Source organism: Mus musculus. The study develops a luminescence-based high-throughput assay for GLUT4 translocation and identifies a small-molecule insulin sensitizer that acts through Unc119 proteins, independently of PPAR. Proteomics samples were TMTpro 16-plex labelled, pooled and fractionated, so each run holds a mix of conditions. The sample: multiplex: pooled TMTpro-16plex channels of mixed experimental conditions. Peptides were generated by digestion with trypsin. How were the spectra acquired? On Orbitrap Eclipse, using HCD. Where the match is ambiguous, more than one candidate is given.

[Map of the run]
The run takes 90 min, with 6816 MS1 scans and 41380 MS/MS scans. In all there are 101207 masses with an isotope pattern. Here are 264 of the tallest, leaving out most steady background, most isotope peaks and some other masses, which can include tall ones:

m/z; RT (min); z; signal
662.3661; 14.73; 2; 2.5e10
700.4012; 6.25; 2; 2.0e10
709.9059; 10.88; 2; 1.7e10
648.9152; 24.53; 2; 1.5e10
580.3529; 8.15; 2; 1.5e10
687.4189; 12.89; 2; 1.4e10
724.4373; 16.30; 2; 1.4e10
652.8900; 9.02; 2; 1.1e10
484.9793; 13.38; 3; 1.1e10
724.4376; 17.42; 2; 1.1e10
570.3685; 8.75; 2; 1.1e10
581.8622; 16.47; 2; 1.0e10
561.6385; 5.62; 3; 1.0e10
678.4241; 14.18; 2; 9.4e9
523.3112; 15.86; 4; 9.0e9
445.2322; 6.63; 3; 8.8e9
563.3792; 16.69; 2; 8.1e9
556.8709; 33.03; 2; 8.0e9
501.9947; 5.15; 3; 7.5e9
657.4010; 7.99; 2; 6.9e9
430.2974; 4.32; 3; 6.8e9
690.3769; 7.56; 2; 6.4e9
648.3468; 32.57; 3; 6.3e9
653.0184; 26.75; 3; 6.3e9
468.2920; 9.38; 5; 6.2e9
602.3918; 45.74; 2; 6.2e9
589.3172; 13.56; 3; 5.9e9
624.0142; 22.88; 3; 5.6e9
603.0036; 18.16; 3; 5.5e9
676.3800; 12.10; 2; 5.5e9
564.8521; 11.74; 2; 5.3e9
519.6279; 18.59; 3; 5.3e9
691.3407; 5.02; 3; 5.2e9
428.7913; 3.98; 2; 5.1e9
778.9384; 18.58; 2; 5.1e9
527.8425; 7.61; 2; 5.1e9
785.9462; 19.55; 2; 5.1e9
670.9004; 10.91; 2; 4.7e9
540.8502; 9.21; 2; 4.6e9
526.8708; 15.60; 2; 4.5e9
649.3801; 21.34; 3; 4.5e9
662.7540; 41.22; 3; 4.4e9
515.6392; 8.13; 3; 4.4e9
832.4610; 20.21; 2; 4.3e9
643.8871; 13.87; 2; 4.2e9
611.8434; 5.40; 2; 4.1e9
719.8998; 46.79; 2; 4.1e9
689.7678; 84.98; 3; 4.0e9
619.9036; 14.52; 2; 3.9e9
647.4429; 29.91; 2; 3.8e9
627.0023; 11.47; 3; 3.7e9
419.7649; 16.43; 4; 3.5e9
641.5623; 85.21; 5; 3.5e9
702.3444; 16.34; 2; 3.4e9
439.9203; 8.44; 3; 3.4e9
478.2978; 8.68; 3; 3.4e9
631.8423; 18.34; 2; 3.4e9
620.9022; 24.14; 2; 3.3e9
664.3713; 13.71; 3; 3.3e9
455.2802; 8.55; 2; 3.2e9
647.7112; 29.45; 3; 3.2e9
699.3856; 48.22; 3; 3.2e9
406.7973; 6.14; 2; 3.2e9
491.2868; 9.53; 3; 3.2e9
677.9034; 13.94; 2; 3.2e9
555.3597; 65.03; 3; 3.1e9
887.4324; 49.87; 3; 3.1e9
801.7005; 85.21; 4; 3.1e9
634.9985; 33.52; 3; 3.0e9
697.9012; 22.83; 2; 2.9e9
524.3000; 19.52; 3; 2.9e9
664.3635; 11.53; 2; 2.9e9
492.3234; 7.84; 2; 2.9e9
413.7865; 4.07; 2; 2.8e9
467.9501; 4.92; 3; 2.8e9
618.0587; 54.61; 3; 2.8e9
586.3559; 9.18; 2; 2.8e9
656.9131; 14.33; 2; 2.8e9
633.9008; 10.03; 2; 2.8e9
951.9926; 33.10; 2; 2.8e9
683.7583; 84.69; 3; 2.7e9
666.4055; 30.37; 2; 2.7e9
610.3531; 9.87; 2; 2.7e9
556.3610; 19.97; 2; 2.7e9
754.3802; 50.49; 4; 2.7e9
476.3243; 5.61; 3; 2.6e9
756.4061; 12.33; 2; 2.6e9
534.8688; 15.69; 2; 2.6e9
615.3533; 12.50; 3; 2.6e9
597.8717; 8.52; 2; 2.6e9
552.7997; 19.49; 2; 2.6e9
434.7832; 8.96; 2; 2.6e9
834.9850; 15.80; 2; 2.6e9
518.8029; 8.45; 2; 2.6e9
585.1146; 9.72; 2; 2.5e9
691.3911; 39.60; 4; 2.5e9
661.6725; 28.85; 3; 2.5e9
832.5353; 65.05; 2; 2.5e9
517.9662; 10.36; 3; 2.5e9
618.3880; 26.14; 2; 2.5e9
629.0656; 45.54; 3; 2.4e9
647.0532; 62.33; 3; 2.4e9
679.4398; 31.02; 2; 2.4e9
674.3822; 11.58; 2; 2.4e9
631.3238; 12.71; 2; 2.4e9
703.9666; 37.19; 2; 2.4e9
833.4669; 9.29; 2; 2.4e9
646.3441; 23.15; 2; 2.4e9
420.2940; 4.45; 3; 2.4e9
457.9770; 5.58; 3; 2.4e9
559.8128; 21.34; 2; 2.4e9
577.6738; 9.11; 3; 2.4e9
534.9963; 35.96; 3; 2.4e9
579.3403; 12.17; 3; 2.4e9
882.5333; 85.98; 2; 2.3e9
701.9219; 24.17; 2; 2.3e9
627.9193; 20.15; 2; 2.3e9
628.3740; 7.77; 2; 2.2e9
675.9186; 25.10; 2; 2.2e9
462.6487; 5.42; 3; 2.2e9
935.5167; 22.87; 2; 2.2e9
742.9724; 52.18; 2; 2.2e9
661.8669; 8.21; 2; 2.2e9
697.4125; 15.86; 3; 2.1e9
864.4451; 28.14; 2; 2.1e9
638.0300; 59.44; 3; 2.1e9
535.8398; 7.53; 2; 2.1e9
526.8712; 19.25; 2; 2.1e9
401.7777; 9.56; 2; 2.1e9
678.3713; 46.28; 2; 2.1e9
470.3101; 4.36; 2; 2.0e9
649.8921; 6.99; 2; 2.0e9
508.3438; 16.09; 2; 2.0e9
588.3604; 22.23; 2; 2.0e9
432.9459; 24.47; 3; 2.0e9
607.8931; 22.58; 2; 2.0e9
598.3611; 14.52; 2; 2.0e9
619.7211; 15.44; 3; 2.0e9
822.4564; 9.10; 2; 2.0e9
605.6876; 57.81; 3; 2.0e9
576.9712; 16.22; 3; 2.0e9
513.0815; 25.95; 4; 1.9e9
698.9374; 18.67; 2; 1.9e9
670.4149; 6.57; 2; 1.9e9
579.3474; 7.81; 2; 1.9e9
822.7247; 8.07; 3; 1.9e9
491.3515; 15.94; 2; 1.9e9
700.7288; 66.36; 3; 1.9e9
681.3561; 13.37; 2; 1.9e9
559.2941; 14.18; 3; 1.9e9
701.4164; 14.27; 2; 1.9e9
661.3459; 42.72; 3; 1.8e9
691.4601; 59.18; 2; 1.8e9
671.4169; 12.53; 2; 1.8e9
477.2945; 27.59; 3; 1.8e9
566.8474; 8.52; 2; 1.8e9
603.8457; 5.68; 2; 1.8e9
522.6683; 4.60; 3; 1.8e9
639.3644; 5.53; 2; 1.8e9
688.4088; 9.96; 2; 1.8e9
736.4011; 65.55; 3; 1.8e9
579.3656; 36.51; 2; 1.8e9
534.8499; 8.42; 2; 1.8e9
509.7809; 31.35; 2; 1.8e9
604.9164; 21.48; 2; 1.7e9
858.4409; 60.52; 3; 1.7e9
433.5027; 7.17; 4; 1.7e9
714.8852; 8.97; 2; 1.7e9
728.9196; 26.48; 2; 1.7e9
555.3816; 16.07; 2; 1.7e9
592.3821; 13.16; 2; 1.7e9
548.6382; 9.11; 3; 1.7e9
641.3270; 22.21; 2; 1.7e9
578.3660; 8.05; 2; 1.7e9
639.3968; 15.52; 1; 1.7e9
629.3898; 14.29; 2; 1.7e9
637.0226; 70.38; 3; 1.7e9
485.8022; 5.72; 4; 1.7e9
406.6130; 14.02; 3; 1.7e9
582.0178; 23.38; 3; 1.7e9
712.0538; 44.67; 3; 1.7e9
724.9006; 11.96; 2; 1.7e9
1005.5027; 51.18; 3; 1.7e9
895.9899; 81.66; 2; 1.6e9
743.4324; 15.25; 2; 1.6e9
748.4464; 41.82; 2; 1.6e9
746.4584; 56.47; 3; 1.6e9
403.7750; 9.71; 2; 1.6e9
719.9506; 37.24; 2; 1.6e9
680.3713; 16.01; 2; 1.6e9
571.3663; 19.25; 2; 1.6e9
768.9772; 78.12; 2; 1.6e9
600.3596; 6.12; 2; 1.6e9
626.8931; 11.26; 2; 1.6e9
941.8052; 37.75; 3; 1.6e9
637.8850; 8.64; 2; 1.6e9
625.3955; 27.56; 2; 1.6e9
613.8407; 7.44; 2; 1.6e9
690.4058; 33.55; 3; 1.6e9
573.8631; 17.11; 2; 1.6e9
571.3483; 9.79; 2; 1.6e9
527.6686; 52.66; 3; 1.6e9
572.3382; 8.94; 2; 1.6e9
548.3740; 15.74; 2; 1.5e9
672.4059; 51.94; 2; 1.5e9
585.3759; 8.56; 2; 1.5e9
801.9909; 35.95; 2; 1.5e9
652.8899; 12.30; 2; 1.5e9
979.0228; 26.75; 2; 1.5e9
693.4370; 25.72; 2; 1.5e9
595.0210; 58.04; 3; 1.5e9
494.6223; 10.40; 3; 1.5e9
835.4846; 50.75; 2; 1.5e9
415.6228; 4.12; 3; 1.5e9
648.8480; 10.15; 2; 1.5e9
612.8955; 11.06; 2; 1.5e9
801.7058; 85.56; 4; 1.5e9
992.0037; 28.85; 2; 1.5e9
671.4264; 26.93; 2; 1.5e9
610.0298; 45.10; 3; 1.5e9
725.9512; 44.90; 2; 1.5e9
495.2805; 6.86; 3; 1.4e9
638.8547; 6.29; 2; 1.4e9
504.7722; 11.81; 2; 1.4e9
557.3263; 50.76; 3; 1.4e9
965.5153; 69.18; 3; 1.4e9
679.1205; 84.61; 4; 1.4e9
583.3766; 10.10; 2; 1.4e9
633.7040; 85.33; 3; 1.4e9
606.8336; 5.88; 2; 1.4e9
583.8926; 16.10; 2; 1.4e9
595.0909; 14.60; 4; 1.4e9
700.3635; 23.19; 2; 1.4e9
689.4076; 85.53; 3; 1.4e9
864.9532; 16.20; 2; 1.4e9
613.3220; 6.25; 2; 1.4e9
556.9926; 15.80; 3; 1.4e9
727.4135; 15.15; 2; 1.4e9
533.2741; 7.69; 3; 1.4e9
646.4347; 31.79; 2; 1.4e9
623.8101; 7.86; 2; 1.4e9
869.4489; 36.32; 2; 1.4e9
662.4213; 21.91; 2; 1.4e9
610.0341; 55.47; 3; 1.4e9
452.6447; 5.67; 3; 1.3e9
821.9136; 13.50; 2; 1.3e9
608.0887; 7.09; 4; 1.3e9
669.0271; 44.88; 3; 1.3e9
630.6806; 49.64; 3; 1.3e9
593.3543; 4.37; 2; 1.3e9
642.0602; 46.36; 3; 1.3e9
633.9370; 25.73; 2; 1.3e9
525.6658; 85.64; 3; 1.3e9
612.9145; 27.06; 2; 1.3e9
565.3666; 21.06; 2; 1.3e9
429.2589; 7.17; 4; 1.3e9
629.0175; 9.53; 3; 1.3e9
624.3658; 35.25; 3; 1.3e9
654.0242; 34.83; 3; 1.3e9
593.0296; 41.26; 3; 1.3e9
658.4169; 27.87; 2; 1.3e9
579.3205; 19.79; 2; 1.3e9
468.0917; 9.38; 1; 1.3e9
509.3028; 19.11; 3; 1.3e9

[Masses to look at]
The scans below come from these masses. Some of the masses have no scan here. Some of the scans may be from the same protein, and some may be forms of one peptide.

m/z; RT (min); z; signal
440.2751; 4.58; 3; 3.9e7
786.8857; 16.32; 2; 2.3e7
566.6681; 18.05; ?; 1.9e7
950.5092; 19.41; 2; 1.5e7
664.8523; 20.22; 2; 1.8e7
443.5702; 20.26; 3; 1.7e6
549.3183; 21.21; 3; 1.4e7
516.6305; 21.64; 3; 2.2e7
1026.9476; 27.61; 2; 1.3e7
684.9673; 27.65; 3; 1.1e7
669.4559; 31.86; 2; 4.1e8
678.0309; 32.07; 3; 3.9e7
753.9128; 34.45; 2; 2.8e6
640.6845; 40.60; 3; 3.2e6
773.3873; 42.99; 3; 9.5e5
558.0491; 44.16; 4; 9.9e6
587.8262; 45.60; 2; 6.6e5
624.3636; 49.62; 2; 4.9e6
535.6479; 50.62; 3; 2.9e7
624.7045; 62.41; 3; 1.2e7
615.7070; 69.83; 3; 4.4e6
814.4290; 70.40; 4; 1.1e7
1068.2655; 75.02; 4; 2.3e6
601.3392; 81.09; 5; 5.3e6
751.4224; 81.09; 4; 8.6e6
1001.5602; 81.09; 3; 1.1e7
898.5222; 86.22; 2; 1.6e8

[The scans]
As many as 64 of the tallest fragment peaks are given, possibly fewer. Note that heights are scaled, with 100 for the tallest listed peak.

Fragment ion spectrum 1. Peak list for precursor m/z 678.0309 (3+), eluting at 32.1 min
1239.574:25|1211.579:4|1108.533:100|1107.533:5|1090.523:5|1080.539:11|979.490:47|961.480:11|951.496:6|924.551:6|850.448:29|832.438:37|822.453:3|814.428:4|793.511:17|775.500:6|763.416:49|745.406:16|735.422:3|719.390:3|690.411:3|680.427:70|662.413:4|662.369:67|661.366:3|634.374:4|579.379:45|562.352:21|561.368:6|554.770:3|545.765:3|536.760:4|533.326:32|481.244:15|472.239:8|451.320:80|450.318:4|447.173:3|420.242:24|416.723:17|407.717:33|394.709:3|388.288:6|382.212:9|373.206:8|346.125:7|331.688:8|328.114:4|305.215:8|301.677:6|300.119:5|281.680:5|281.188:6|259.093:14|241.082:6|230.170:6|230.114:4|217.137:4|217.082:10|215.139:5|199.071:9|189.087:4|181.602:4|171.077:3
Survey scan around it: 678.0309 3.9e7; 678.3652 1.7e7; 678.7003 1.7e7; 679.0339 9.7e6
Suggested sequence: [+304.2071]-DIETSEEMLTQK[+304.2071] - 99%
From: Inhibitor of nuclear factor kappa-B kinase-interacting protein (Ikbip, Q9DBZ1)
Matched peaks:
| m/z | ion |
|---|---|
| 171.077 | internal TS-H2O |
| 189.087 | internal TS |
| 199.071 | internal SE-H2O |
| 215.139 | internal LT |
| 217.082 | internal SE |
| 230.114 | internal TQ |
| 241.082 | internal EE-H2O |
| 259.093 | internal EE |
| 281.680 | y2-NH3++ |
| 305.215 | cleaved tag |
| 328.114 | internal SEE-H2O |
| 346.125 | internal SEE |
| 420.242 | b1 |
| 447.173 | internal ETSE |
| 451.320 | y1 |
| 533.326 | b2 |
| 561.368 | y2-H2O |
| 562.352 | y2-NH3 |
| 579.379 | y2 |
| 634.374 | a3 |
| 662.369 | b3 |
| 662.413 | y3-H2O |
| 680.427 | y3 |
| 735.422 | a4 |
| 745.406 | b4-H2O |
| 763.416 | b4 |
| 775.500 | y4-H2O |
| 793.511 | y4 |
| 822.453 | a5 |
| 832.438 | b5-H2O |
| 850.448 | b5 |
| 924.551 | y5 |
| 951.496 | a6 |
| 961.480 | b6-H2O |
| 979.490 | b6 |
| 1080.539 | a7 |
| 1090.523 | b7-H2O |
| 1108.533 | b7 |
| 1211.579 | a8 |
| 1239.574 | b8 |

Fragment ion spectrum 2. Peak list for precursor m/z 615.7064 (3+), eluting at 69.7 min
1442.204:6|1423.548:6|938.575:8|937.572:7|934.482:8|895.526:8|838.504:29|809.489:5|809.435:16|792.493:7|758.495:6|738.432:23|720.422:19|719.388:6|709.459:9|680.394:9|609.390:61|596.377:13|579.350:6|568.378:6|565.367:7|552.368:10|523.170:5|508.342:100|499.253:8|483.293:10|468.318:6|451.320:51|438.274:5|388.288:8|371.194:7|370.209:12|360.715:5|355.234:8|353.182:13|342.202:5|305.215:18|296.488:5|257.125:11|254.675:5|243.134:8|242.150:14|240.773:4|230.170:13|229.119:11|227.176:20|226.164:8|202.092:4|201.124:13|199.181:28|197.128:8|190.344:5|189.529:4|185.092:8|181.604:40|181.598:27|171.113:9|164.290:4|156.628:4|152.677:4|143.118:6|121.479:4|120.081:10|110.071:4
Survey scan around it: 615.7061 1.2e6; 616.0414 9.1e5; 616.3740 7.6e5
Suggested sequence: LLLQQLEVAVETGK[+304.2071] - 99%
From: N-alpha-acetyltransferase 25, NatB auxiliary subunit (Naa25, Q8BWZ3)
Matched peaks:
| m/z | ion |
|---|---|
| 143.118 | internal VA-CO |
| 171.113 | internal VA |
| 199.181 | a2 |
| 201.124 | internal EV-CO |
| 226.164 | y1++ |
| 227.176 | b2 |
| 229.119 | internal EV |
| 242.150 | internal LQ |
| 243.134 | internal LE |
| 254.675 | y2++ |
| 257.125 | internal QQ |
| 305.215 | cleaved tag |
| 342.202 | internal LEV |
| 353.182 | internal QLE-H2O |
| 355.234 | internal LLQ |
| 360.715 | y4-H2O++ |
| 370.209 | internal LQQ |
| 371.194 | internal QLE |
| 451.320 | y1 |
| 468.318 | b4 |
| 483.293 | internal LLQQ |
| 499.253 | internal QQLE |
| 508.342 | y2 |
| 568.378 | a5 |
| 579.350 | b5-NH3 |
| 596.377 | b5 |
| 609.390 | y3 |
| 680.394 | y10-H2O++ |
| 709.459 | b6 |
| 720.422 | y4-H2O |
| 738.432 | y4 |
| 838.504 | b7 |
| 937.572 | b8 |
| 938.575 | b8 M+1 |

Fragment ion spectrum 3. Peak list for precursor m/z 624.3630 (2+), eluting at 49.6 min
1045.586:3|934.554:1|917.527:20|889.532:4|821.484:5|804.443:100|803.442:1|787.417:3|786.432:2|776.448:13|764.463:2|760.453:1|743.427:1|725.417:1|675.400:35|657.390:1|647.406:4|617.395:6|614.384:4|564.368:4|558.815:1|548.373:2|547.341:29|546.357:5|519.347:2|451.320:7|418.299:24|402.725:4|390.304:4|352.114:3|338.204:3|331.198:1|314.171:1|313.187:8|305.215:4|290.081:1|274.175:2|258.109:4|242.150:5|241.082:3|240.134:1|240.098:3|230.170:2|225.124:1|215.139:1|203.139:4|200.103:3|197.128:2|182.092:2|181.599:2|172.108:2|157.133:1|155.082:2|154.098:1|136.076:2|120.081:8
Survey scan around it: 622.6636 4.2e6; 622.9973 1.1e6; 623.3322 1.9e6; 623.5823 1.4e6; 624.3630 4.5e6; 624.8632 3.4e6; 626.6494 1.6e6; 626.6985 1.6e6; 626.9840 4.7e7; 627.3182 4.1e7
Suggested sequence: [+304.2071]-LEQEIQAL - 99%
From: PALM2-AKAP2 fusion protein (Pakap, O54931)
Matched peaks:
| m/z | ion |
|---|---|
| 172.108 | internal QA-CO |
| 200.103 | internal QA |
| 203.139 | y2 |
| 240.098 | internal EQ-H2O |
| 242.150 | internal IQ |
| 258.109 | internal EQ |
| 305.215 | cleaved tag |
| 313.187 | y3-H2O |
| 314.171 | y3-NH3 |
| 331.198 | y3 |
| 390.304 | a1 |
| 418.299 | b1 |
| 519.347 | a2 |
| 547.341 | b2 |
| 647.406 | a3 |
| 657.390 | b3-H2O |
| 675.400 | b3 |
| 776.448 | a4 |
| 786.432 | b4-H2O |
| 787.417 | b4-NH3 |
| 804.443 | b4 |
| 889.532 | a5 |
| 917.527 | b5 |
| 1045.586 | b6 |

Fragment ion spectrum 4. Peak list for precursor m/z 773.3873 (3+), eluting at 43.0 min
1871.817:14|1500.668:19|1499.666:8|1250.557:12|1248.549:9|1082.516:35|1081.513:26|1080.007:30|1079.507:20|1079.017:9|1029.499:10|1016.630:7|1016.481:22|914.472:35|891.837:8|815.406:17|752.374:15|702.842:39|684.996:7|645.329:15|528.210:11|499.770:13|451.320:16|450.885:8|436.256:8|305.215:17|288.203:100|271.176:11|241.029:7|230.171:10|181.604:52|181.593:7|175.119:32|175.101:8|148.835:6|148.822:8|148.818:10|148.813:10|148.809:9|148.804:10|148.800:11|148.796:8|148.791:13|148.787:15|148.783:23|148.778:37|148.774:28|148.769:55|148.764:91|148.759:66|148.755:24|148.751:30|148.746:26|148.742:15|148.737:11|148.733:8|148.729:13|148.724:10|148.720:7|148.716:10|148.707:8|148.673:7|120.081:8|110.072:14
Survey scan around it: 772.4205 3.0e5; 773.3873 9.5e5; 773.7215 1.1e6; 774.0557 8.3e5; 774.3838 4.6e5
Suggested sequence: [+304.2071]-MNLRPEEDDVPWEDLR - 90%
From: N-alpha-acetyltransferase 25, NatB auxiliary subunit (Naa25, Q8BWZ3)
Matched peaks:
| m/z | ion |
|---|---|
| 175.119 | y1 |
| 271.176 | y2-NH3 |
| 288.203 | y2 |
| 305.215 | cleaved tag |
| 436.256 | b1 |
| 528.210 | internal PWED |
| 645.329 | b8++ |
| 702.842 | b9++ |
| 752.374 | b10++ |
| 815.406 | y6 |
| 914.472 | y7 |
| 1029.499 | y8 |
| 1499.666 | y12 |

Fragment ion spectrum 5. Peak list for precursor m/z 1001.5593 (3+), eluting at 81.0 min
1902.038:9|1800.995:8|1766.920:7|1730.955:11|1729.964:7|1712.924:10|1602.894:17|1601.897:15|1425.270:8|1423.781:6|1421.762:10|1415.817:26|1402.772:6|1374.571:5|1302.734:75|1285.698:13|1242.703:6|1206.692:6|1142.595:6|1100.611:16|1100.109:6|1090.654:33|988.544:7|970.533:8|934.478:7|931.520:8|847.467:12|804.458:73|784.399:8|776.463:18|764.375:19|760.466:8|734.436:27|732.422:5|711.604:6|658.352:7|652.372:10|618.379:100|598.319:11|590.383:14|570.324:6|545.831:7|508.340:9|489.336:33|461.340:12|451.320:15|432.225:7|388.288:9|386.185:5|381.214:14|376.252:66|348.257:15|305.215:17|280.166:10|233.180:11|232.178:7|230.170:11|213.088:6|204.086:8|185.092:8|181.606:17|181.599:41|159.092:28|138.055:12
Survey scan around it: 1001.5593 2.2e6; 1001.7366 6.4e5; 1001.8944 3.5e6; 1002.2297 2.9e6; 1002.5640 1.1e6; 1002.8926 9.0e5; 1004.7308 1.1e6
Suggested sequence: [+304.2071]-ALEWPSLTAQWLPDVTRPEGK[+304.2071] - 99%
From: Histone-binding protein RBBP4 (Rbbp4, Q60972)
Matched peaks:
| m/z | ion |
|---|---|
| 159.092 | imm W |
| 185.092 | internal PS |
| 213.088 | internal PD |
| 305.215 | cleaved tag |
| 348.257 | a1 |
| 376.252 | b1 |
| 386.185 | internal AQW |
| 451.320 | y1 |
| 461.340 | a2 |
| 489.336 | b2 |
| 508.340 | y2 |
| 545.831 | y7++ |
| 590.383 | a3 |
| 598.319 | internal PSLTAQ |
| 618.379 | b3 |
| 734.436 | y4 |
| 776.463 | a4 |
| 804.458 | b4 |
| 970.533 | b6-H2O |
| 988.544 | b6 |
| 1090.654 | y7 |
| 1100.109 | y17++ |
| 1285.698 | y9-NH3 |
| 1302.734 | y9 |
| 1415.817 | y10 |
| 1601.897 | y11 |
| 1602.894 | y11 M+1 |
| 1712.924 | y12-NH3 |
| 1729.964 | y12 |
| 1730.955 | y12 M+1 |
| 1800.995 | y13 |
| 1902.038 | y14 |

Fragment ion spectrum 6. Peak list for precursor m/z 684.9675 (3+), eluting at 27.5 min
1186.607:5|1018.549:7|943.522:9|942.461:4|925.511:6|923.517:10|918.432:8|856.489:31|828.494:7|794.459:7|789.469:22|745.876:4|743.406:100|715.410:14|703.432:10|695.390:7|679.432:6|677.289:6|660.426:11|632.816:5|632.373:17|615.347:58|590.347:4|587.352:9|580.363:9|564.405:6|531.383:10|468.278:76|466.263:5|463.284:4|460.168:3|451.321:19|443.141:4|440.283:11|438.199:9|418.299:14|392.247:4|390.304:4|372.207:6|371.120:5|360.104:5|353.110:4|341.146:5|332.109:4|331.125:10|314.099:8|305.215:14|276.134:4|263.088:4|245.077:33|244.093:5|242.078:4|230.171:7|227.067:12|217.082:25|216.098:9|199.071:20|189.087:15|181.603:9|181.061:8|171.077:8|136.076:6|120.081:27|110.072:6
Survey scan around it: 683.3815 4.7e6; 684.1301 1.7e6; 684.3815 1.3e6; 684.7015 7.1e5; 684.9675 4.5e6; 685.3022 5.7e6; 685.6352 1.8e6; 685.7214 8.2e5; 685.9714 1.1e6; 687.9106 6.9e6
Suggested sequence: [+304.2071]-YFQISQDEDGSESED - 99%
From: Ribosomal protein eL22-like 1 (Rpl22l1, Q9D7S7)
Matched peaks:
| m/z | ion |
|---|---|
| 120.081 | imm F |
| 136.076 | imm Y |
| 189.087 | internal SE-CO |
| 199.071 | internal SE-H2O |
| 216.098 | internal SQ |
| 217.082 | internal SE |
| 244.093 | internal QD |
| 245.077 | y2-H2O |
| 263.088 | y2 |
| 276.134 | internal FQ |
| 305.215 | cleaved tag |
| 331.125 | internal SQD |
| 332.109 | y3-H2O |
| 360.104 | internal DED |
| 440.283 | a1 |
| 460.168 | internal SQDE |
| 468.278 | b1 |
| 587.352 | a2 |
| 615.347 | b2 |
| 715.410 | a3 |
| 743.406 | b3 |
| 828.494 | a4 |
| 856.489 | b4 |
| 925.511 | b5-H2O |
| 943.522 | b5 |
| 1186.607 | b7 |

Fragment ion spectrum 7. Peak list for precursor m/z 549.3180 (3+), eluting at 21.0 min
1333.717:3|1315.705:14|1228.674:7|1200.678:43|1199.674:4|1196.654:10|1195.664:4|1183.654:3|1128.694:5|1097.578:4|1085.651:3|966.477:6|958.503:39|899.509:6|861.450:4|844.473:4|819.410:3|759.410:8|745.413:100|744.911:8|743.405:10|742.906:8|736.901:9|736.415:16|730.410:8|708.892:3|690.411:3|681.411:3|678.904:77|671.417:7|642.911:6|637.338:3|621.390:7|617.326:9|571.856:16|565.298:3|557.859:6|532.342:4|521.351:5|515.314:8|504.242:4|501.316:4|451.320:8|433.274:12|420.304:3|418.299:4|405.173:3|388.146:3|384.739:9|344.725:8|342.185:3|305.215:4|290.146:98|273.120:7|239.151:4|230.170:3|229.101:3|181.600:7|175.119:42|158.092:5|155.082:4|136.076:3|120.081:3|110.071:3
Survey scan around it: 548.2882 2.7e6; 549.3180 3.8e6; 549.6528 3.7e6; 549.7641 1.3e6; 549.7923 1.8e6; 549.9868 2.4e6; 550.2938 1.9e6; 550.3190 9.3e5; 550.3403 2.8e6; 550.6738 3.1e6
Suggested sequence: [+304.2071]-QVRPMLLVDDR - 99%
From: Haloacid dehalogenase-like hydrolase domain-containing protein 2 (Hdhd2, Q3UGR5)
Matched peaks:
| m/z | ion |
|---|---|
| 158.092 | y1-NH3 |
| 175.119 | y1 |
| 229.101 | internal PM |
| 273.120 | y2-NH3 |
| 290.146 | y2 |
| 305.215 | cleaved tag |
| 342.185 | internal PML |
| 344.725 | b3++ |
| 384.739 | b4-NH3++ |
| 388.146 | y3-NH3 |
| 405.173 | y3 |
| 433.274 | b1 |
| 504.242 | y4 |
| 515.314 | b6++ |
| 532.342 | b2 |
| 571.856 | b7++ |
| 617.326 | y5 |
| 621.390 | b8++ |
| 671.417 | b3-NH3 |
| 678.904 | b9++ |
| 730.410 | y6 |
| 736.415 | b10++ |
| 861.450 | y7 |
| 899.509 | b5-NH3 |
| 958.503 | y8 |
| 1097.578 | y9-NH3 |
| 1195.664 | y10-H2O |
| 1196.654 | y10-NH3 |

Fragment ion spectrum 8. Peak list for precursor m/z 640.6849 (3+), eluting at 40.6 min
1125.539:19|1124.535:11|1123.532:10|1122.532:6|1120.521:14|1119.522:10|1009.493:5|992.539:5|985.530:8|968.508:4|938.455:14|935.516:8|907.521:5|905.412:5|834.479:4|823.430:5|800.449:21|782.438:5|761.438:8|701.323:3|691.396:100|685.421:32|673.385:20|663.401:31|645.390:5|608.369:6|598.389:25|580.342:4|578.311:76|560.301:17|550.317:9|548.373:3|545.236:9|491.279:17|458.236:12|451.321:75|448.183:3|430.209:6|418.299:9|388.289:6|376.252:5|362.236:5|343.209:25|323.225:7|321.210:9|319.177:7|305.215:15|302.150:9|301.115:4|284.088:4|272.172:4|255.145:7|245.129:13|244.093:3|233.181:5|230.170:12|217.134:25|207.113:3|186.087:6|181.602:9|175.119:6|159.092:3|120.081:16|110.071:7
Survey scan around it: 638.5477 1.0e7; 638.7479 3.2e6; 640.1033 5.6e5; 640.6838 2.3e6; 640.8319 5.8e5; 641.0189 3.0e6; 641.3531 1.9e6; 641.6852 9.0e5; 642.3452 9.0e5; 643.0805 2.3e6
Suggested sequence: [+304.2071]-GESLPFGQDSFK[+304.2071] - 99%
From: Lysosomal Pro-X carboxypeptidase (Prcp, Q7TMR0)
Matched peaks:
| m/z | ion |
|---|---|
| 120.081 | imm F |
| 186.087 | internal GQ |
| 217.134 | internal PF-CO |
| 244.093 | internal QD |
| 245.129 | internal PF |
| 301.115 | internal GQD |
| 302.150 | internal PFG |
| 305.215 | cleaved tag |
| 362.236 | b1 |
| 430.209 | internal PFGQ |
| 448.183 | internal FGQD |
| 451.321 | y1 |
| 491.279 | b2 |
| 545.236 | internal PFGQD |
| 550.317 | a3 |
| 560.301 | b3-H2O |
| 578.311 | b3 |
| 598.389 | y2 |
| 663.401 | a4 |
| 673.385 | b4-H2O |
| 685.421 | y3 |
| 691.396 | b4 |
| 782.438 | y4-H2O |
| 800.449 | y4 |
| 907.521 | a6 |
| 935.516 | b6 |
| 968.508 | y6-NH3 |
| 985.530 | y6 |
| 992.539 | b7 |

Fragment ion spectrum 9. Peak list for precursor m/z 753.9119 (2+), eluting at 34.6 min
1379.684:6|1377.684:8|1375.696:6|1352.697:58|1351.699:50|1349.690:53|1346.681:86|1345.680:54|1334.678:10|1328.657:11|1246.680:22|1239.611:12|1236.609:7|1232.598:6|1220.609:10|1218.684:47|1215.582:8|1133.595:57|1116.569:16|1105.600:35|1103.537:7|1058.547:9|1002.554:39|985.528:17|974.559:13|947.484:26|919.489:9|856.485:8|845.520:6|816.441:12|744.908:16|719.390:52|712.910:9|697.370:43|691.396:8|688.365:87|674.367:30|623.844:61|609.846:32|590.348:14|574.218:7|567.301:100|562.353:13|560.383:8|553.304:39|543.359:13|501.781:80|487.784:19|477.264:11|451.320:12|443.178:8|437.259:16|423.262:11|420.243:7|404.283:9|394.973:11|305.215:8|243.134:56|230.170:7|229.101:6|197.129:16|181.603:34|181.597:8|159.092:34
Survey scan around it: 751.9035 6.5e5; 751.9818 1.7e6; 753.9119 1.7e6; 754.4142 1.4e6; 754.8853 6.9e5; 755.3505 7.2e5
Suggested sequence: [+304.2071]-VRPSEEMIEL - 99%
From: PALM2-AKAP2 fusion protein (Pakap, O54931)
Matched peaks:
| m/z | ion |
|---|---|
| 243.134 | y2-H2O |
| 305.215 | cleaved tag |
| 404.283 | b1 |
| 437.259 | b5++ |
| 443.178 | internal PSEE |
| 501.781 | b6++ |
| 543.359 | b2-NH3 |
| 560.383 | b2 |
| 567.301 | b7++ |
| 574.218 | internal PSEEM |
| 623.844 | b8++ |
| 688.365 | b9++ |
| 744.908 | parent-H2O++ |
| 856.485 | b5-NH3 |
| 974.559 | a6 |
| 985.528 | b6-NH3 |
| 1002.554 | b6 |
| 1103.537 | y9 |
| 1105.600 | a7 |
| 1116.569 | b7-NH3 |
| 1133.595 | b7 |
| 1218.684 | a8 |
| 1246.680 | b8 |

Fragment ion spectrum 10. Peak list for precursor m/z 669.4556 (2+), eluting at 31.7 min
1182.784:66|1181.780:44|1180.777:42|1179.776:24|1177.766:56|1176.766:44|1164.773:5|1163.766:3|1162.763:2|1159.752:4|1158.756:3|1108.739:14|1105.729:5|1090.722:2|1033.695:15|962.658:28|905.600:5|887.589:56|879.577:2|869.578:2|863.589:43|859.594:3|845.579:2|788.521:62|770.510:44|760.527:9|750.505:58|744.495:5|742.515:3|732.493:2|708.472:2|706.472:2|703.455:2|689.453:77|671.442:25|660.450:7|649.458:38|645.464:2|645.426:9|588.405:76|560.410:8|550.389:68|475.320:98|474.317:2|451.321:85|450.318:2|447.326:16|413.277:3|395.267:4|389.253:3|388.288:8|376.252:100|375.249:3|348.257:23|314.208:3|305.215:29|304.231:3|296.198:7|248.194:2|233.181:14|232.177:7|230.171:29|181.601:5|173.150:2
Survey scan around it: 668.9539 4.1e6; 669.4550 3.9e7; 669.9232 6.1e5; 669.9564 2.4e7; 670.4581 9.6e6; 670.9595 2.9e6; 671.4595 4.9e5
Suggested sequence: [+304.2071]-AVLTVVK[+304.2071] - 99%
From: PALM2-AKAP2 fusion protein (Pakap, O54931)
Matched peaks:
| m/z | ion |
|---|---|
| 296.198 | internal VLT-H2O |
| 305.215 | cleaved tag |
| 314.208 | internal VLT |
| 348.257 | a1 |
| 376.252 | b1 |
| 413.277 | internal VLTV |
| 447.326 | a2 |
| 451.321 | y1 |
| 475.320 | b2 |
| 550.389 | y2 |
| 560.410 | a3 |
| 588.405 | b3 |
| 649.458 | y3 |
| 660.450 | parent-H2O++ |
| 671.442 | b4-H2O |
| 689.453 | b4 |
| 732.493 | y4-H2O |
| 750.505 | y4 |
| 760.527 | a5 |
| 770.510 | b5-H2O |
| 788.521 | b5 |
| 845.579 | y5-H2O |
| 859.594 | a6 |
| 863.589 | y5 |
| 869.578 | b6-H2O |
| 887.589 | b6 |
| 962.658 | y6 |

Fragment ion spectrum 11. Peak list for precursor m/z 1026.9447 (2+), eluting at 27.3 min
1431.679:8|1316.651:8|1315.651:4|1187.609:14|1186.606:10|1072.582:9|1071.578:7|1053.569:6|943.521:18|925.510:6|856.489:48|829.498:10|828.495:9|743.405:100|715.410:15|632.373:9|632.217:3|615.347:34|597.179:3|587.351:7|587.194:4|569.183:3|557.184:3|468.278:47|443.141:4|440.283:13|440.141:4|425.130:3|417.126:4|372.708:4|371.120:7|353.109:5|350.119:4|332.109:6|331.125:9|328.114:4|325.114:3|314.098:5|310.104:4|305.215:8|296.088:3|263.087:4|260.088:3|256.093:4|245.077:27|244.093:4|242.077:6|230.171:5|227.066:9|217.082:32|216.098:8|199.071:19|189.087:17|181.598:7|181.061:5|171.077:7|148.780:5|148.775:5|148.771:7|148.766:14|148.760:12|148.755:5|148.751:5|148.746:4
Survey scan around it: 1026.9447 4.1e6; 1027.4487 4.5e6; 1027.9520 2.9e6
The same neutral mass as scan 6, in a different charge state and at about the same time. Recurring here: scan 6's b1, b2, b3, b4, b5, b7 and y2.
Suggested sequence: [+304.2071]-YFQISQDEDGSESED - 99%
From: Ribosomal protein eL22-like 1 (Rpl22l1, Q9D7S7)
Matched peaks:
| m/z | ion |
|---|---|
| 189.087 | internal SE-CO |
| 199.071 | internal SE-H2O |
| 216.098 | internal SQ |
| 217.082 | internal SE |
| 242.077 | internal DGS-H2O |
| 244.093 | internal QD |
| 245.077 | y2-H2O |
| 260.088 | internal DGS |
| 263.087 | y2 |
| 305.215 | cleaved tag |
| 331.125 | internal SQD |
| 332.109 | y3-H2O |
| 350.119 | y3 |
| 417.126 | internal DEDG |
| 440.283 | a1 |
| 468.278 | b1 |
| 587.351 | a2 |
| 615.347 | b2 |
| 715.410 | a3 |
| 743.405 | b3 |
| 828.495 | a4 |
| 829.498 | a4 M+1 |
| 856.489 | b4 |
| 925.510 | b5-H2O |
| 943.521 | b5 |
| 1053.569 | b6-H2O |
| 1071.578 | b6 |
| 1186.606 | b7 |
| 1187.609 | b7 M+1 |
| 1315.651 | b8 |

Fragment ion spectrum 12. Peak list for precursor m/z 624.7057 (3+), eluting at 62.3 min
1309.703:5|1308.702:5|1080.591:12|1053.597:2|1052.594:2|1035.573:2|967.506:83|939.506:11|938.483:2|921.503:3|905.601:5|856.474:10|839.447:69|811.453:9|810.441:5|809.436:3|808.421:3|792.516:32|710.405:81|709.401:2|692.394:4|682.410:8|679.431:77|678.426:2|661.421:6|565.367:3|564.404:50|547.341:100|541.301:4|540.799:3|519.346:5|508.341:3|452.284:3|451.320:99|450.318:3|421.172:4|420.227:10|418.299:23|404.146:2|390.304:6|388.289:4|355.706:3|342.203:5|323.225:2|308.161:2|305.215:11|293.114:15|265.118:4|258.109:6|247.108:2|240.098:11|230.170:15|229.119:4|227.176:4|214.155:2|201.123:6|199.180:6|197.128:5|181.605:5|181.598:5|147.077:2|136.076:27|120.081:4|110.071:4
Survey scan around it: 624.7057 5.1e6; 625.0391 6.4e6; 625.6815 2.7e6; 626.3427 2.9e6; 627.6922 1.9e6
Suggested sequence: [+304.2071]-LEYEQLLDIK[+304.2071] - 99%
Matched peaks:
| m/z | ion |
|---|---|
| 136.076 | imm Y |
| 199.180 | internal LL-CO |
| 201.123 | internal LD-CO |
| 227.176 | internal LL |
| 229.119 | internal LD |
| 240.098 | internal EQ-H2O |
| 258.109 | internal EQ |
| 265.118 | internal EY-CO |
| 293.114 | internal EY |
| 305.215 | cleaved tag |
| 342.203 | internal LLD |
| 390.304 | a1 |
| 418.299 | b1 |
| 421.172 | internal YEQ |
| 451.320 | y1 |
| 519.346 | a2 |
| 547.341 | b2 |
| 564.404 | y2 |
| 661.421 | y3-H2O |
| 679.431 | y3 |
| 682.410 | a3 |
| 692.394 | b3-H2O |
| 710.405 | b3 |
| 792.516 | y4 |
| 811.453 | a4 |
| 839.447 | b4 |
| 905.601 | y5 |
| 939.506 | a5 |
| 967.506 | b5 |
| 1052.594 | a6 |
| 1053.597 | a6 M+1 |
| 1080.591 | b6 |
| 1308.702 | b8 |
| 1309.703 | b8 M+1 |

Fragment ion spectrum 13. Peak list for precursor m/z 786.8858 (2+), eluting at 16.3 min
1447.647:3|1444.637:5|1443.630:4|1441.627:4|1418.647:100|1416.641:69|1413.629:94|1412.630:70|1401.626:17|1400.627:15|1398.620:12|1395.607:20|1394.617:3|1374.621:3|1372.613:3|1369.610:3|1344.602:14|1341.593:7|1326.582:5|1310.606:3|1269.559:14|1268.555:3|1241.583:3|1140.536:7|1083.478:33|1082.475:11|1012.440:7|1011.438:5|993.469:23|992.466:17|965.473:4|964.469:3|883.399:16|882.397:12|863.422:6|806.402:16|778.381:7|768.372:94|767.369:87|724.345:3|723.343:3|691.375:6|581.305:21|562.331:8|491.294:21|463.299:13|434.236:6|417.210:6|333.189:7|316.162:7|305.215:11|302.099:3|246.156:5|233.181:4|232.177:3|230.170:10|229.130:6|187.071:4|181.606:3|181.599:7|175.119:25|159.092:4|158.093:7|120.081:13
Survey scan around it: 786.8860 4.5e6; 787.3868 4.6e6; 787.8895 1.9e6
Suggested sequence: [+304.2071]-WAEDGEFTSAR - 99%
From: PALM2-AKAP2 fusion protein (Pakap, O54931)
Matched peaks:
| m/z | ion |
|---|---|
| 120.081 | imm F |
| 158.093 | y1-NH3 |
| 159.092 | imm W |
| 175.119 | y1 |
| 229.130 | y2-NH3 |
| 246.156 | y2 |
| 302.099 | internal EDG |
| 305.215 | cleaved tag |
| 316.162 | y3-NH3 |
| 333.189 | y3 |
| 417.210 | y4-NH3 |
| 434.236 | y4 |
| 463.299 | a1 |
| 491.294 | b1 |
| 562.331 | b2 |
| 581.305 | y5 |
| 691.375 | b3 |
| 767.369 | y7 |
| 806.402 | b4 |
| 863.422 | b5 |
| 882.397 | y8 |
| 964.469 | a6 |
| 992.466 | b6 |
| 1011.438 | y9 |
| 1082.475 | y10 |

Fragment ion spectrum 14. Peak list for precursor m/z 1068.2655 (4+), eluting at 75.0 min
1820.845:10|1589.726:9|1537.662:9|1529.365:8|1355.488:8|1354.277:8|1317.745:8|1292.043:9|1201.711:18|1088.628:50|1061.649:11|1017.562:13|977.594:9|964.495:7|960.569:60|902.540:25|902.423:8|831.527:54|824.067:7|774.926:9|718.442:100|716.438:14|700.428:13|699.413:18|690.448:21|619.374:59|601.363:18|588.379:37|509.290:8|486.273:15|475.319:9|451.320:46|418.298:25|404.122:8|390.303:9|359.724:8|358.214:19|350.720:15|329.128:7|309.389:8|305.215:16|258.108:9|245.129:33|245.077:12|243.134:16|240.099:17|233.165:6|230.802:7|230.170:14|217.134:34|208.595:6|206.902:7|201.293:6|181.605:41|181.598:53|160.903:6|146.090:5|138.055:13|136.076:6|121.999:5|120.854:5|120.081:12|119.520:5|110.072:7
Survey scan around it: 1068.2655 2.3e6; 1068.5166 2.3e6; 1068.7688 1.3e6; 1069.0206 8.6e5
Suggested sequence: [+304.2071]-LGGSVLEQIPFLQNC[+57.0215]EDEDSDEDDELDSVQHK[+304.2071] at M+1 - 90%
From: Striatin-4 (Strn4, P58404)
Matched peaks:
| m/z | ion |
|---|---|
| 110.072 | imm H |
| 120.081 | imm F |
| 217.134 | internal PF-CO |
| 240.099 | internal EQ-H2O |
| 243.134 | internal LE |
| 245.077 | internal ED |
| 245.129 | internal PF |
| 258.108 | internal EQ |
| 305.215 | cleaved tag |
| 358.214 | internal IPF |
| 390.303 | a1 |
| 404.122 | internal NC[+57.0215]E |
| 418.298 | b1 |
| 451.320 | y1 |
| 475.319 | b2 |
| 486.273 | internal QIPF |
| 509.290 | y6++ |
| 588.379 | y2 |
| 601.363 | b4-H2O |
| 619.374 | b4 |
| 690.448 | a5 |
| 699.413 | y3-NH3 |
| 700.428 | b5-H2O |
| 716.438 | y3 |
| 718.442 | b5 |
| 831.527 | b6 |
| 902.423 | y13-NH3++ |
| 902.540 | y5 |
| 960.569 | b7 |
| 1017.562 | y6 |
| 1088.628 | b8 |
| 1201.711 | b9 |
| 1292.043 | y19++ |
| 1820.845 | y13 |

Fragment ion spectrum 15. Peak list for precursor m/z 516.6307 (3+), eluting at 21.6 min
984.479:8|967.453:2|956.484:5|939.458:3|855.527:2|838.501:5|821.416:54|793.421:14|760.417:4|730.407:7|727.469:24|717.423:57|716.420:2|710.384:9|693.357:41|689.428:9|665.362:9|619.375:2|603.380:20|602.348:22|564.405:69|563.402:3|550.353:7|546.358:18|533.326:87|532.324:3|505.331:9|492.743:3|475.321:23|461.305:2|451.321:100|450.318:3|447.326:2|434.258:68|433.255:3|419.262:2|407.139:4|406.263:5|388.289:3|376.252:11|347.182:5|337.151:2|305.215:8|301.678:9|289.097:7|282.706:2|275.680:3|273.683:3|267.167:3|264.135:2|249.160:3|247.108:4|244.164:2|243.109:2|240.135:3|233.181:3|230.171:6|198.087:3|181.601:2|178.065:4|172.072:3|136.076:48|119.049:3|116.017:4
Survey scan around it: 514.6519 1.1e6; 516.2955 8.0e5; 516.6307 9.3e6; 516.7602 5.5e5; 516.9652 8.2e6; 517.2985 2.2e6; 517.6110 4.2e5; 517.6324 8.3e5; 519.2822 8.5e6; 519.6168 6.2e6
Suggested sequence: [+304.2071]-EVC[+57.0215]QYLK[+304.2071] - 98%
From: Lysosomal Pro-X carboxypeptidase (Prcp, Q7TMR0)
Matched peaks:
| m/z | ion |
|---|---|
| 136.076 | imm Y |
| 282.706 | y2++ |
| 289.097 | internal C[+57.0215]Q |
| 305.215 | cleaved tag |
| 406.263 | a1 |
| 434.258 | b1 |
| 451.321 | y1 |
| 505.331 | a2 |
| 533.326 | b2 |
| 564.405 | y2 |
| 665.362 | a3 |
| 693.357 | b3 |
| 727.469 | y3 |
| 793.421 | a4 |
| 821.416 | b4 |
| 838.501 | y4-NH3 |
| 855.527 | y4 |
| 956.484 | a5 |
| 967.453 | b5-NH3 |
| 984.479 | b5 |

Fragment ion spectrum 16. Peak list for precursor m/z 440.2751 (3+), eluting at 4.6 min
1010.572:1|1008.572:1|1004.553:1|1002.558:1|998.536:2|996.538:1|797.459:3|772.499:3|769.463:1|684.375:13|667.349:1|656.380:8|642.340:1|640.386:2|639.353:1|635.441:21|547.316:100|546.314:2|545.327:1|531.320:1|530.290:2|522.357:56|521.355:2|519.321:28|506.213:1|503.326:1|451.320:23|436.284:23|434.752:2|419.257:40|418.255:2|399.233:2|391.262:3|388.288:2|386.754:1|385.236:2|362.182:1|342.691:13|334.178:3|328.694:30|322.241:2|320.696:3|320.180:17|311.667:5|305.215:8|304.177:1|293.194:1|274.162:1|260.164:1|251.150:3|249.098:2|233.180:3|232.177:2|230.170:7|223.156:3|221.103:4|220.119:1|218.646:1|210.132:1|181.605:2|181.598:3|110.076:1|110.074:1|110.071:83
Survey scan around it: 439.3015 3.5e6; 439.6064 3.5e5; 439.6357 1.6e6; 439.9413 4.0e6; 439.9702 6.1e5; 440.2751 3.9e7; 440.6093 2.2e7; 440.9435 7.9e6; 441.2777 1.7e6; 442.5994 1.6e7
Suggested sequence: HVRGPHLAK[+304.2071] - 60%
From: N-alpha-acetyltransferase 25, NatB auxiliary subunit (Naa25, Q8BWZ3), if the peptide is right
Matched peaks:
| m/z | ion |
|---|---|
| 110.071 | imm H |
| 223.156 | internal HL-CO |
| 251.150 | internal HL |
| 274.162 | b5++ |
| 305.215 | cleaved tag |
| 334.178 | b6-NH3++ |
| 342.691 | b6++ |
| 386.754 | y4++ |
| 399.233 | b7++ |
| 434.752 | b8++ |
| 451.320 | y1 |
| 519.321 | a5 |
| 522.357 | y2 |
| 530.290 | b5-NH3 |
| 547.316 | b5 |
| 635.441 | y3 |
| 656.380 | a6 |
| 667.349 | b6-NH3 |
| 684.375 | b6 |
| 769.463 | a7 |
| 772.499 | y4 |
| 797.459 | b7 |

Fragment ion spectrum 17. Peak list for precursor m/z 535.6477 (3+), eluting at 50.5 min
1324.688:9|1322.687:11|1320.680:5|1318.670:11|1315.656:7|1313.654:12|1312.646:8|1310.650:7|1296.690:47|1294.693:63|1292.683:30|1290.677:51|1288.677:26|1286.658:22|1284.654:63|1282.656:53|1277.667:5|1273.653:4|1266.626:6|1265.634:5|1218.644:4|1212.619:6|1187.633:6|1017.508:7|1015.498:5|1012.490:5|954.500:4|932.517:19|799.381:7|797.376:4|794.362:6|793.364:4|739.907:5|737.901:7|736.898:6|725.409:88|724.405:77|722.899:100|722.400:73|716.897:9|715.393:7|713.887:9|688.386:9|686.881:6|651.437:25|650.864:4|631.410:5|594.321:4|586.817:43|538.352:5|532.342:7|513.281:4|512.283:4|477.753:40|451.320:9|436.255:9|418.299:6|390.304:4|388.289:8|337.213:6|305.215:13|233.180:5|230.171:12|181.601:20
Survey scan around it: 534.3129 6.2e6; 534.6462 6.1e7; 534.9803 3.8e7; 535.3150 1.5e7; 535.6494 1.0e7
Suggested sequence: [+304.2071]-LNVWDLSK[+304.2071] + a sodium ion in place of a proton (+21.982 Da) (site open) - 40%
From: Histone-binding protein RBBP4 (Rbbp4, Q60972) (or a close relative), if the peptide is right
Matched peaks:
| m/z | ion |
|---|---|
| 305.215 | cleaved tag |
| 390.304 | a1 |
| 418.299 | b1 |
| 451.320 | y1 |
| 532.342 | b2 |
| 538.352 | y2 |
| 594.321 | y7++ |
| 631.410 | b3 |
| 651.437 | y3 |
| 954.500 | b5 |
| 1187.633 | y7 |

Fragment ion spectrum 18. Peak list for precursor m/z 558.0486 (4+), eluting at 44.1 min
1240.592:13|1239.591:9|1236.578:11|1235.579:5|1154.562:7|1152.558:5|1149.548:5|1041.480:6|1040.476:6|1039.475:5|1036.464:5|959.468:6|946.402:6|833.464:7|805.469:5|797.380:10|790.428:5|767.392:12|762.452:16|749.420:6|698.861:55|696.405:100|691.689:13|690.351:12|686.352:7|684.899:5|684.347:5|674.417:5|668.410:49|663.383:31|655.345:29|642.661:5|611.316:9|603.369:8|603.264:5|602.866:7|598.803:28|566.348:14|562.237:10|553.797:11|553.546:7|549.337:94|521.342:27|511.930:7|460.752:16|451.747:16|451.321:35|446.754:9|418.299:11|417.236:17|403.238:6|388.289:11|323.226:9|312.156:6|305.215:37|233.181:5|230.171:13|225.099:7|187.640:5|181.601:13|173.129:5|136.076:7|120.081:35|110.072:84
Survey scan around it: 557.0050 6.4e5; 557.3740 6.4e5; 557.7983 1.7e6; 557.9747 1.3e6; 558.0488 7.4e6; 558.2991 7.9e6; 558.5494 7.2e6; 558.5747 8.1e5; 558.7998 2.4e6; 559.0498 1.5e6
Suggested sequence: unidentified

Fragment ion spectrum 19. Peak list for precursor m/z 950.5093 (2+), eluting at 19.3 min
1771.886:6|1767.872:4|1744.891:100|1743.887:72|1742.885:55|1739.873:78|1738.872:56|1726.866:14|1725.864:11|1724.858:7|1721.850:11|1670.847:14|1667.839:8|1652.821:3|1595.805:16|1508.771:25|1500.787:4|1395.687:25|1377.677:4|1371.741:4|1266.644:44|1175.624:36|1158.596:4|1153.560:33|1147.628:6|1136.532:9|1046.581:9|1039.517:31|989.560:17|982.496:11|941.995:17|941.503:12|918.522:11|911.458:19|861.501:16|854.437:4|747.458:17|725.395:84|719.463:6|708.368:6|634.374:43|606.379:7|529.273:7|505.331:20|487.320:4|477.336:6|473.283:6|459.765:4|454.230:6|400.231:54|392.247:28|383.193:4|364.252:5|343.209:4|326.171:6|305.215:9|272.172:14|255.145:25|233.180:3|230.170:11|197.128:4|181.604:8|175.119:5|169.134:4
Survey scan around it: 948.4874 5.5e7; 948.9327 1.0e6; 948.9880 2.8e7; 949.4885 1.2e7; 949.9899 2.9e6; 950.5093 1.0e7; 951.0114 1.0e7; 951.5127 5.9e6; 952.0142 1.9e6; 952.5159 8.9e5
Suggested sequence: [+304.2071]-SLELNGAGEPVEGAPR - 99%
From: Striatin-4 (Strn4, P58404)
Matched peaks:
| m/z | ion |
|---|---|
| 169.134 | internal PV-CO |
| 175.119 | y1 |
| 197.128 | internal PV |
| 255.145 | y2-NH3 |
| 272.172 | y2 |
| 305.215 | cleaved tag |
| 326.171 | internal EPV |
| 343.209 | y3 |
| 364.252 | a1 |
| 383.193 | internal GEPV |
| 392.247 | b1 |
| 400.231 | y4 |
| 454.230 | internal PVEGA |
| 477.336 | a2 |
| 487.320 | b2-H2O |
| 505.331 | b2 |
| 529.273 | y5 |
| 606.379 | a3 |
| 634.374 | b3 |
| 708.368 | y7-NH3 |
| 719.463 | a4 |
| 725.395 | y7 |
| 747.458 | b4 |
| 854.437 | y8 |
| 861.501 | b5 |
| 911.458 | y9 |
| 918.522 | b6 |
| 941.503 | parent-H2O++ |
| 941.995 | parent-NH3++ |
| 982.496 | y10 |
| 989.560 | b7 |
| 1039.517 | y11 |
| 1046.581 | b8 |
| 1136.532 | y12-NH3 |
| 1147.628 | a9 |
| 1153.560 | y12 |
| 1158.596 | b9-NH3 |
| 1175.624 | b9 |
| 1266.644 | y13 |
| 1371.741 | b11 |
| 1377.677 | y14-H2O |
| 1395.687 | y14 |
| 1500.787 | b12 |
| 1508.771 | y15 |

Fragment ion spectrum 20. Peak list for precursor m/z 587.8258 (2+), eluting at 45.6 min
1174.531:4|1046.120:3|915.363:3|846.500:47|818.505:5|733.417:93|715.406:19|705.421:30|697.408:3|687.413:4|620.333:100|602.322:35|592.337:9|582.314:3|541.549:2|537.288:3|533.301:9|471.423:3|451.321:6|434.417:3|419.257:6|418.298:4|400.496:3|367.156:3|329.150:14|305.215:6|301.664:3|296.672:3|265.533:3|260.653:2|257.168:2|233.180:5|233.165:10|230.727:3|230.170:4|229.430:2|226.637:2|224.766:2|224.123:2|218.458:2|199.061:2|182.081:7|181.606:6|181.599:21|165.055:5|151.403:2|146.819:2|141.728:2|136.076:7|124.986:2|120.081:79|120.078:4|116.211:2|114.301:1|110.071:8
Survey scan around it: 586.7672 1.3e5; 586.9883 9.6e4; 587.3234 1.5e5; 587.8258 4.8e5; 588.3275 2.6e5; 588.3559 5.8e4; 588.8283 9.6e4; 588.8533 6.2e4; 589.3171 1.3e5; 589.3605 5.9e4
Suggested sequence: [+304.2071]-NGGSILFY - 99%
From: Lysosomal Pro-X carboxypeptidase (Prcp, Q7TMR0)
Matched peaks:
| m/z | ion |
|---|---|
| 120.081 | imm F |
| 136.076 | imm Y |
| 182.081 | y1 |
| 305.215 | cleaved tag |
| 329.150 | y2 |
| 419.257 | b1 |
| 533.301 | b3 |
| 592.337 | a4 |
| 602.322 | b4-H2O |
| 620.333 | b4 |
| 705.421 | a5 |
| 715.406 | b5-H2O |
| 733.417 | b5 |
| 818.505 | a6 |
| 846.500 | b6 |

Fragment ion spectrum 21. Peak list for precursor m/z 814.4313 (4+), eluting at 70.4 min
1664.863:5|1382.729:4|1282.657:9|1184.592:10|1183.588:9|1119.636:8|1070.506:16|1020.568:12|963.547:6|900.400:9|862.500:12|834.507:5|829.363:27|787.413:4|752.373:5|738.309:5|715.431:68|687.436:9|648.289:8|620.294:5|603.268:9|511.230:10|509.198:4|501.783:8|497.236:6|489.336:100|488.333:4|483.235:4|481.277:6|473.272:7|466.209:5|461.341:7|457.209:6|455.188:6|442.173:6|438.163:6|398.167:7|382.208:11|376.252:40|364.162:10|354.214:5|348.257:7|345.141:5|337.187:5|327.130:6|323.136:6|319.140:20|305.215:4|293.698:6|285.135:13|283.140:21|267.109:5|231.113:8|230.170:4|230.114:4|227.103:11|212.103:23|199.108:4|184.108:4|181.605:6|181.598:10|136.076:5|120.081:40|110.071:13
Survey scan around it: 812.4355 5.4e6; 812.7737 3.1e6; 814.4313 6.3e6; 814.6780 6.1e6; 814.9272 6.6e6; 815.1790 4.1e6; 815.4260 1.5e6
Suggested sequence: [+304.2071]-ALPEFTGVQTQDPNAVVIGLAPEHFHY - 90%
From: Haloacid dehalogenase-like hydrolase domain-containing protein 2 (Hdhd2, Q3UGR5)
Matched peaks:
| m/z | ion |
|---|---|
| 110.071 | imm H |
| 120.081 | imm F |
| 136.076 | imm Y |
| 184.108 | internal PN-CO |
| 199.108 | internal PE-CO |
| 212.103 | internal PN |
| 227.103 | internal PE |
| 230.114 | internal QT |
| 267.109 | internal EH |
| 283.140 | internal PNA |
| 285.135 | internal HF |
| 305.215 | cleaved tag |
| 319.140 | y2 |
| 327.130 | internal DPN |
| 345.141 | internal TQD |
| 348.257 | a1 |
| 364.162 | internal PEH |
| 376.252 | b1 |
| 382.208 | internal PNAV |
| 398.167 | internal DPNA |
| 455.188 | internal QDPN |
| 461.341 | a2 |
| 466.209 | y3 |
| 481.277 | internal PNAVV |
| 489.336 | b2 |
| 511.230 | internal PEHF |
| 603.268 | y4 |
| 648.289 | internal PEHFH |
| 687.436 | a4 |
| 715.431 | b4 |
| 829.363 | y6 |
| 834.507 | a5 |
| 862.500 | b5 |
| 900.400 | y7 |
| 963.547 | b6 |
| 1020.568 | b7 |
| 1070.506 | y9 |
| 1119.636 | b8 |
| 1183.588 | y10 |
| 1184.592 | y10 M+1 |
| 1282.657 | y11 |

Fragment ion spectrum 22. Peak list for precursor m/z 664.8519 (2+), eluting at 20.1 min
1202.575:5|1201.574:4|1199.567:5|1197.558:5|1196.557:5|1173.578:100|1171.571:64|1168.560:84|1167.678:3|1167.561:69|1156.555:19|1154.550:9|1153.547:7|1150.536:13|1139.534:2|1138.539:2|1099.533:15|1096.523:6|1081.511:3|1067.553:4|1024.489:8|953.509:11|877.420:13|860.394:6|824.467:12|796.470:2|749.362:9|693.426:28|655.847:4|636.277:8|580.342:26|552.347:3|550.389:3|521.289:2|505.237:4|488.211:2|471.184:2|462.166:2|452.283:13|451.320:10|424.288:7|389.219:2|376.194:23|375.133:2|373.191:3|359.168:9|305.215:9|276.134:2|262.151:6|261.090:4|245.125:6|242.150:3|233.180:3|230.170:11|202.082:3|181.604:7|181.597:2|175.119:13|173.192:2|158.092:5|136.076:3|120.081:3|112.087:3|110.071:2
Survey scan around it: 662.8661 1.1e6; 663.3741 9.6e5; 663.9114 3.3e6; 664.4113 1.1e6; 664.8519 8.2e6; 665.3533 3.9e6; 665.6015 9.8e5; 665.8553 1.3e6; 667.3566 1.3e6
Suggested sequence: [+304.2071]-FQLMENSR - 99%
From: PALM2-AKAP2 fusion protein (Pakap, O54931)
Matched peaks:
| m/z | ion |
|---|---|
| 112.087 | imm R-NH3 |
| 120.081 | imm F |
| 158.092 | y1-NH3 |
| 175.119 | y1 |
| 245.125 | y2-NH3 |
| 262.151 | y2 |
| 305.215 | cleaved tag |
| 359.168 | y3-NH3 |
| 373.191 | internal QLM |
| 375.133 | internal MEN |
| 376.194 | y3 |
| 424.288 | a1 |
| 452.283 | b1 |
| 462.166 | internal MENS |
| 488.211 | y4-NH3 |
| 505.237 | y4 |
| 552.347 | a2 |
| 580.342 | b2 |
| 636.277 | y5 |
| 655.847 | parent-H2O++ |
| 693.426 | b3 |
| 749.362 | y6 |
| 796.470 | a4 |
| 824.467 | b4 |
| 860.394 | y7-NH3 |
| 877.420 | y7 |
| 953.509 | b5 |
| 1067.553 | b6 |

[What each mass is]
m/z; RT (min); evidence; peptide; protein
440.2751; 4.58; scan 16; HVRGPHLAK[+304.2071] (uncertain); Naa25, if the peptide is right
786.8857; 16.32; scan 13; [+304.2071]-WAEDGEFTSAR; Pakap
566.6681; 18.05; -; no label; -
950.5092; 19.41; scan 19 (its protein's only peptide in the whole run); [+304.2071]-SLELNGAGEPVEGAPR; Strn4 (rests on one peptide)
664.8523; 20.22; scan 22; [+304.2071]-FQLMENSR; Pakap
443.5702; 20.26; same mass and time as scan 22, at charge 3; [+304.2071]-FQLMENSR; Pakap
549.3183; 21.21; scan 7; [+304.2071]-QVRPMLLVDDR; Hdhd2
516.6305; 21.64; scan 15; [+304.2071]-EVC[+57.0215]QYLK[+304.2071]; Prcp
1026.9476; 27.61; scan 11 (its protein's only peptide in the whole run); [+304.2071]-YFQISQDEDGSESED; Rpl22l1 (rests on one peptide)
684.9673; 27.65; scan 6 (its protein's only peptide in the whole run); [+304.2071]-YFQISQDEDGSESED; Rpl22l1 (rests on one peptide)
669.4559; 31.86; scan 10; [+304.2071]-AVLTVVK[+304.2071]; Pakap
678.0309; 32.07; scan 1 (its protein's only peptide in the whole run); [+304.2071]-DIETSEEMLTQK[+304.2071]; Ikbip (rests on one peptide)
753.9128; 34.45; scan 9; [+304.2071]-VRPSEEMIEL; Pakap
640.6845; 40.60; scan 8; [+304.2071]-GESLPFGQDSFK[+304.2071]; Prcp
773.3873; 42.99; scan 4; [+304.2071]-MNLRPEEDDVPWEDLR; Naa25
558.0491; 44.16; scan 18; no label; -
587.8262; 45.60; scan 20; [+304.2071]-NGGSILFY; Prcp
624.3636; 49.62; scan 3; [+304.2071]-LEQEIQAL; Pakap
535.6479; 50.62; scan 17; [+304.2071]-LNVWDLSK[+304.2071] plus a sodium ion in place of a proton (+21.982 Da), site not determined (only a guess); Rbbp4 (or a close relative), if the peptide is right
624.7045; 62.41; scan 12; [+304.2071]-LEYEQLLDIK[+304.2071]; -
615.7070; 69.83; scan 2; LLLQQLEVAVETGK[+304.2071]; Naa25
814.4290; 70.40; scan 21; [+304.2071]-ALPEFTGVQTQDPNAVVIGLAPEHFHY; Hdhd2
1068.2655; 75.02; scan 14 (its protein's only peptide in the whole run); [+304.2071]-LGGSVLEQIPFLQNC[+57.0215]EDEDSDEDDELDSVQHK[+304.2071] at M+1; Strn4 (rests on one peptide)
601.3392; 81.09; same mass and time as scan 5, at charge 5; [+304.2071]-ALEWPSLTAQWLPDVTRPEGK[+304.2071]; Rbbp4
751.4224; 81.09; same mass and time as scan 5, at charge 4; [+304.2071]-ALEWPSLTAQWLPDVTRPEGK[+304.2071]; Rbbp4
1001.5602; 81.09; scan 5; [+304.2071]-ALEWPSLTAQWLPDVTRPEGK[+304.2071]; Rbbp4
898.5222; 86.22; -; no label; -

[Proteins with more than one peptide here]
- Scans 2 and 4: 2 peptides of N-alpha-acetyltransferase 25, NatB auxiliary subunit (Naa25, Q8BWZ3). These scans cover residues 638-653 and 729-742 of its 972 residues. Scan 16 may belong here too.
- Scans 3, 9, 10, 13 and 22: 5 peptides of PALM2-AKAP2 fusion protein (Pakap, O54931). These scans cover residues 87-94, 405-414, 547-554 and 648-665 of its 1089 residues.
- Scans 7 and 21: 2 peptides of Haloacid dehalogenase-like hydrolase domain-containing protein 2 (Hdhd2, Q3UGR5). These scans cover residues 87-124 of its 259 residues.
- Scans 8, 15 and 20: 3 peptides of Lysosomal Pro-X carboxypeptidase (Prcp, Q7TMR0). These scans cover residues 80-87, 124-135 and 306-312 of its 491 residues.
- Scans 14 and 19: 2 peptides of Striatin-4 (Strn4, P58404). These scans cover residues 206-221 and 257-288 of its 760 residues.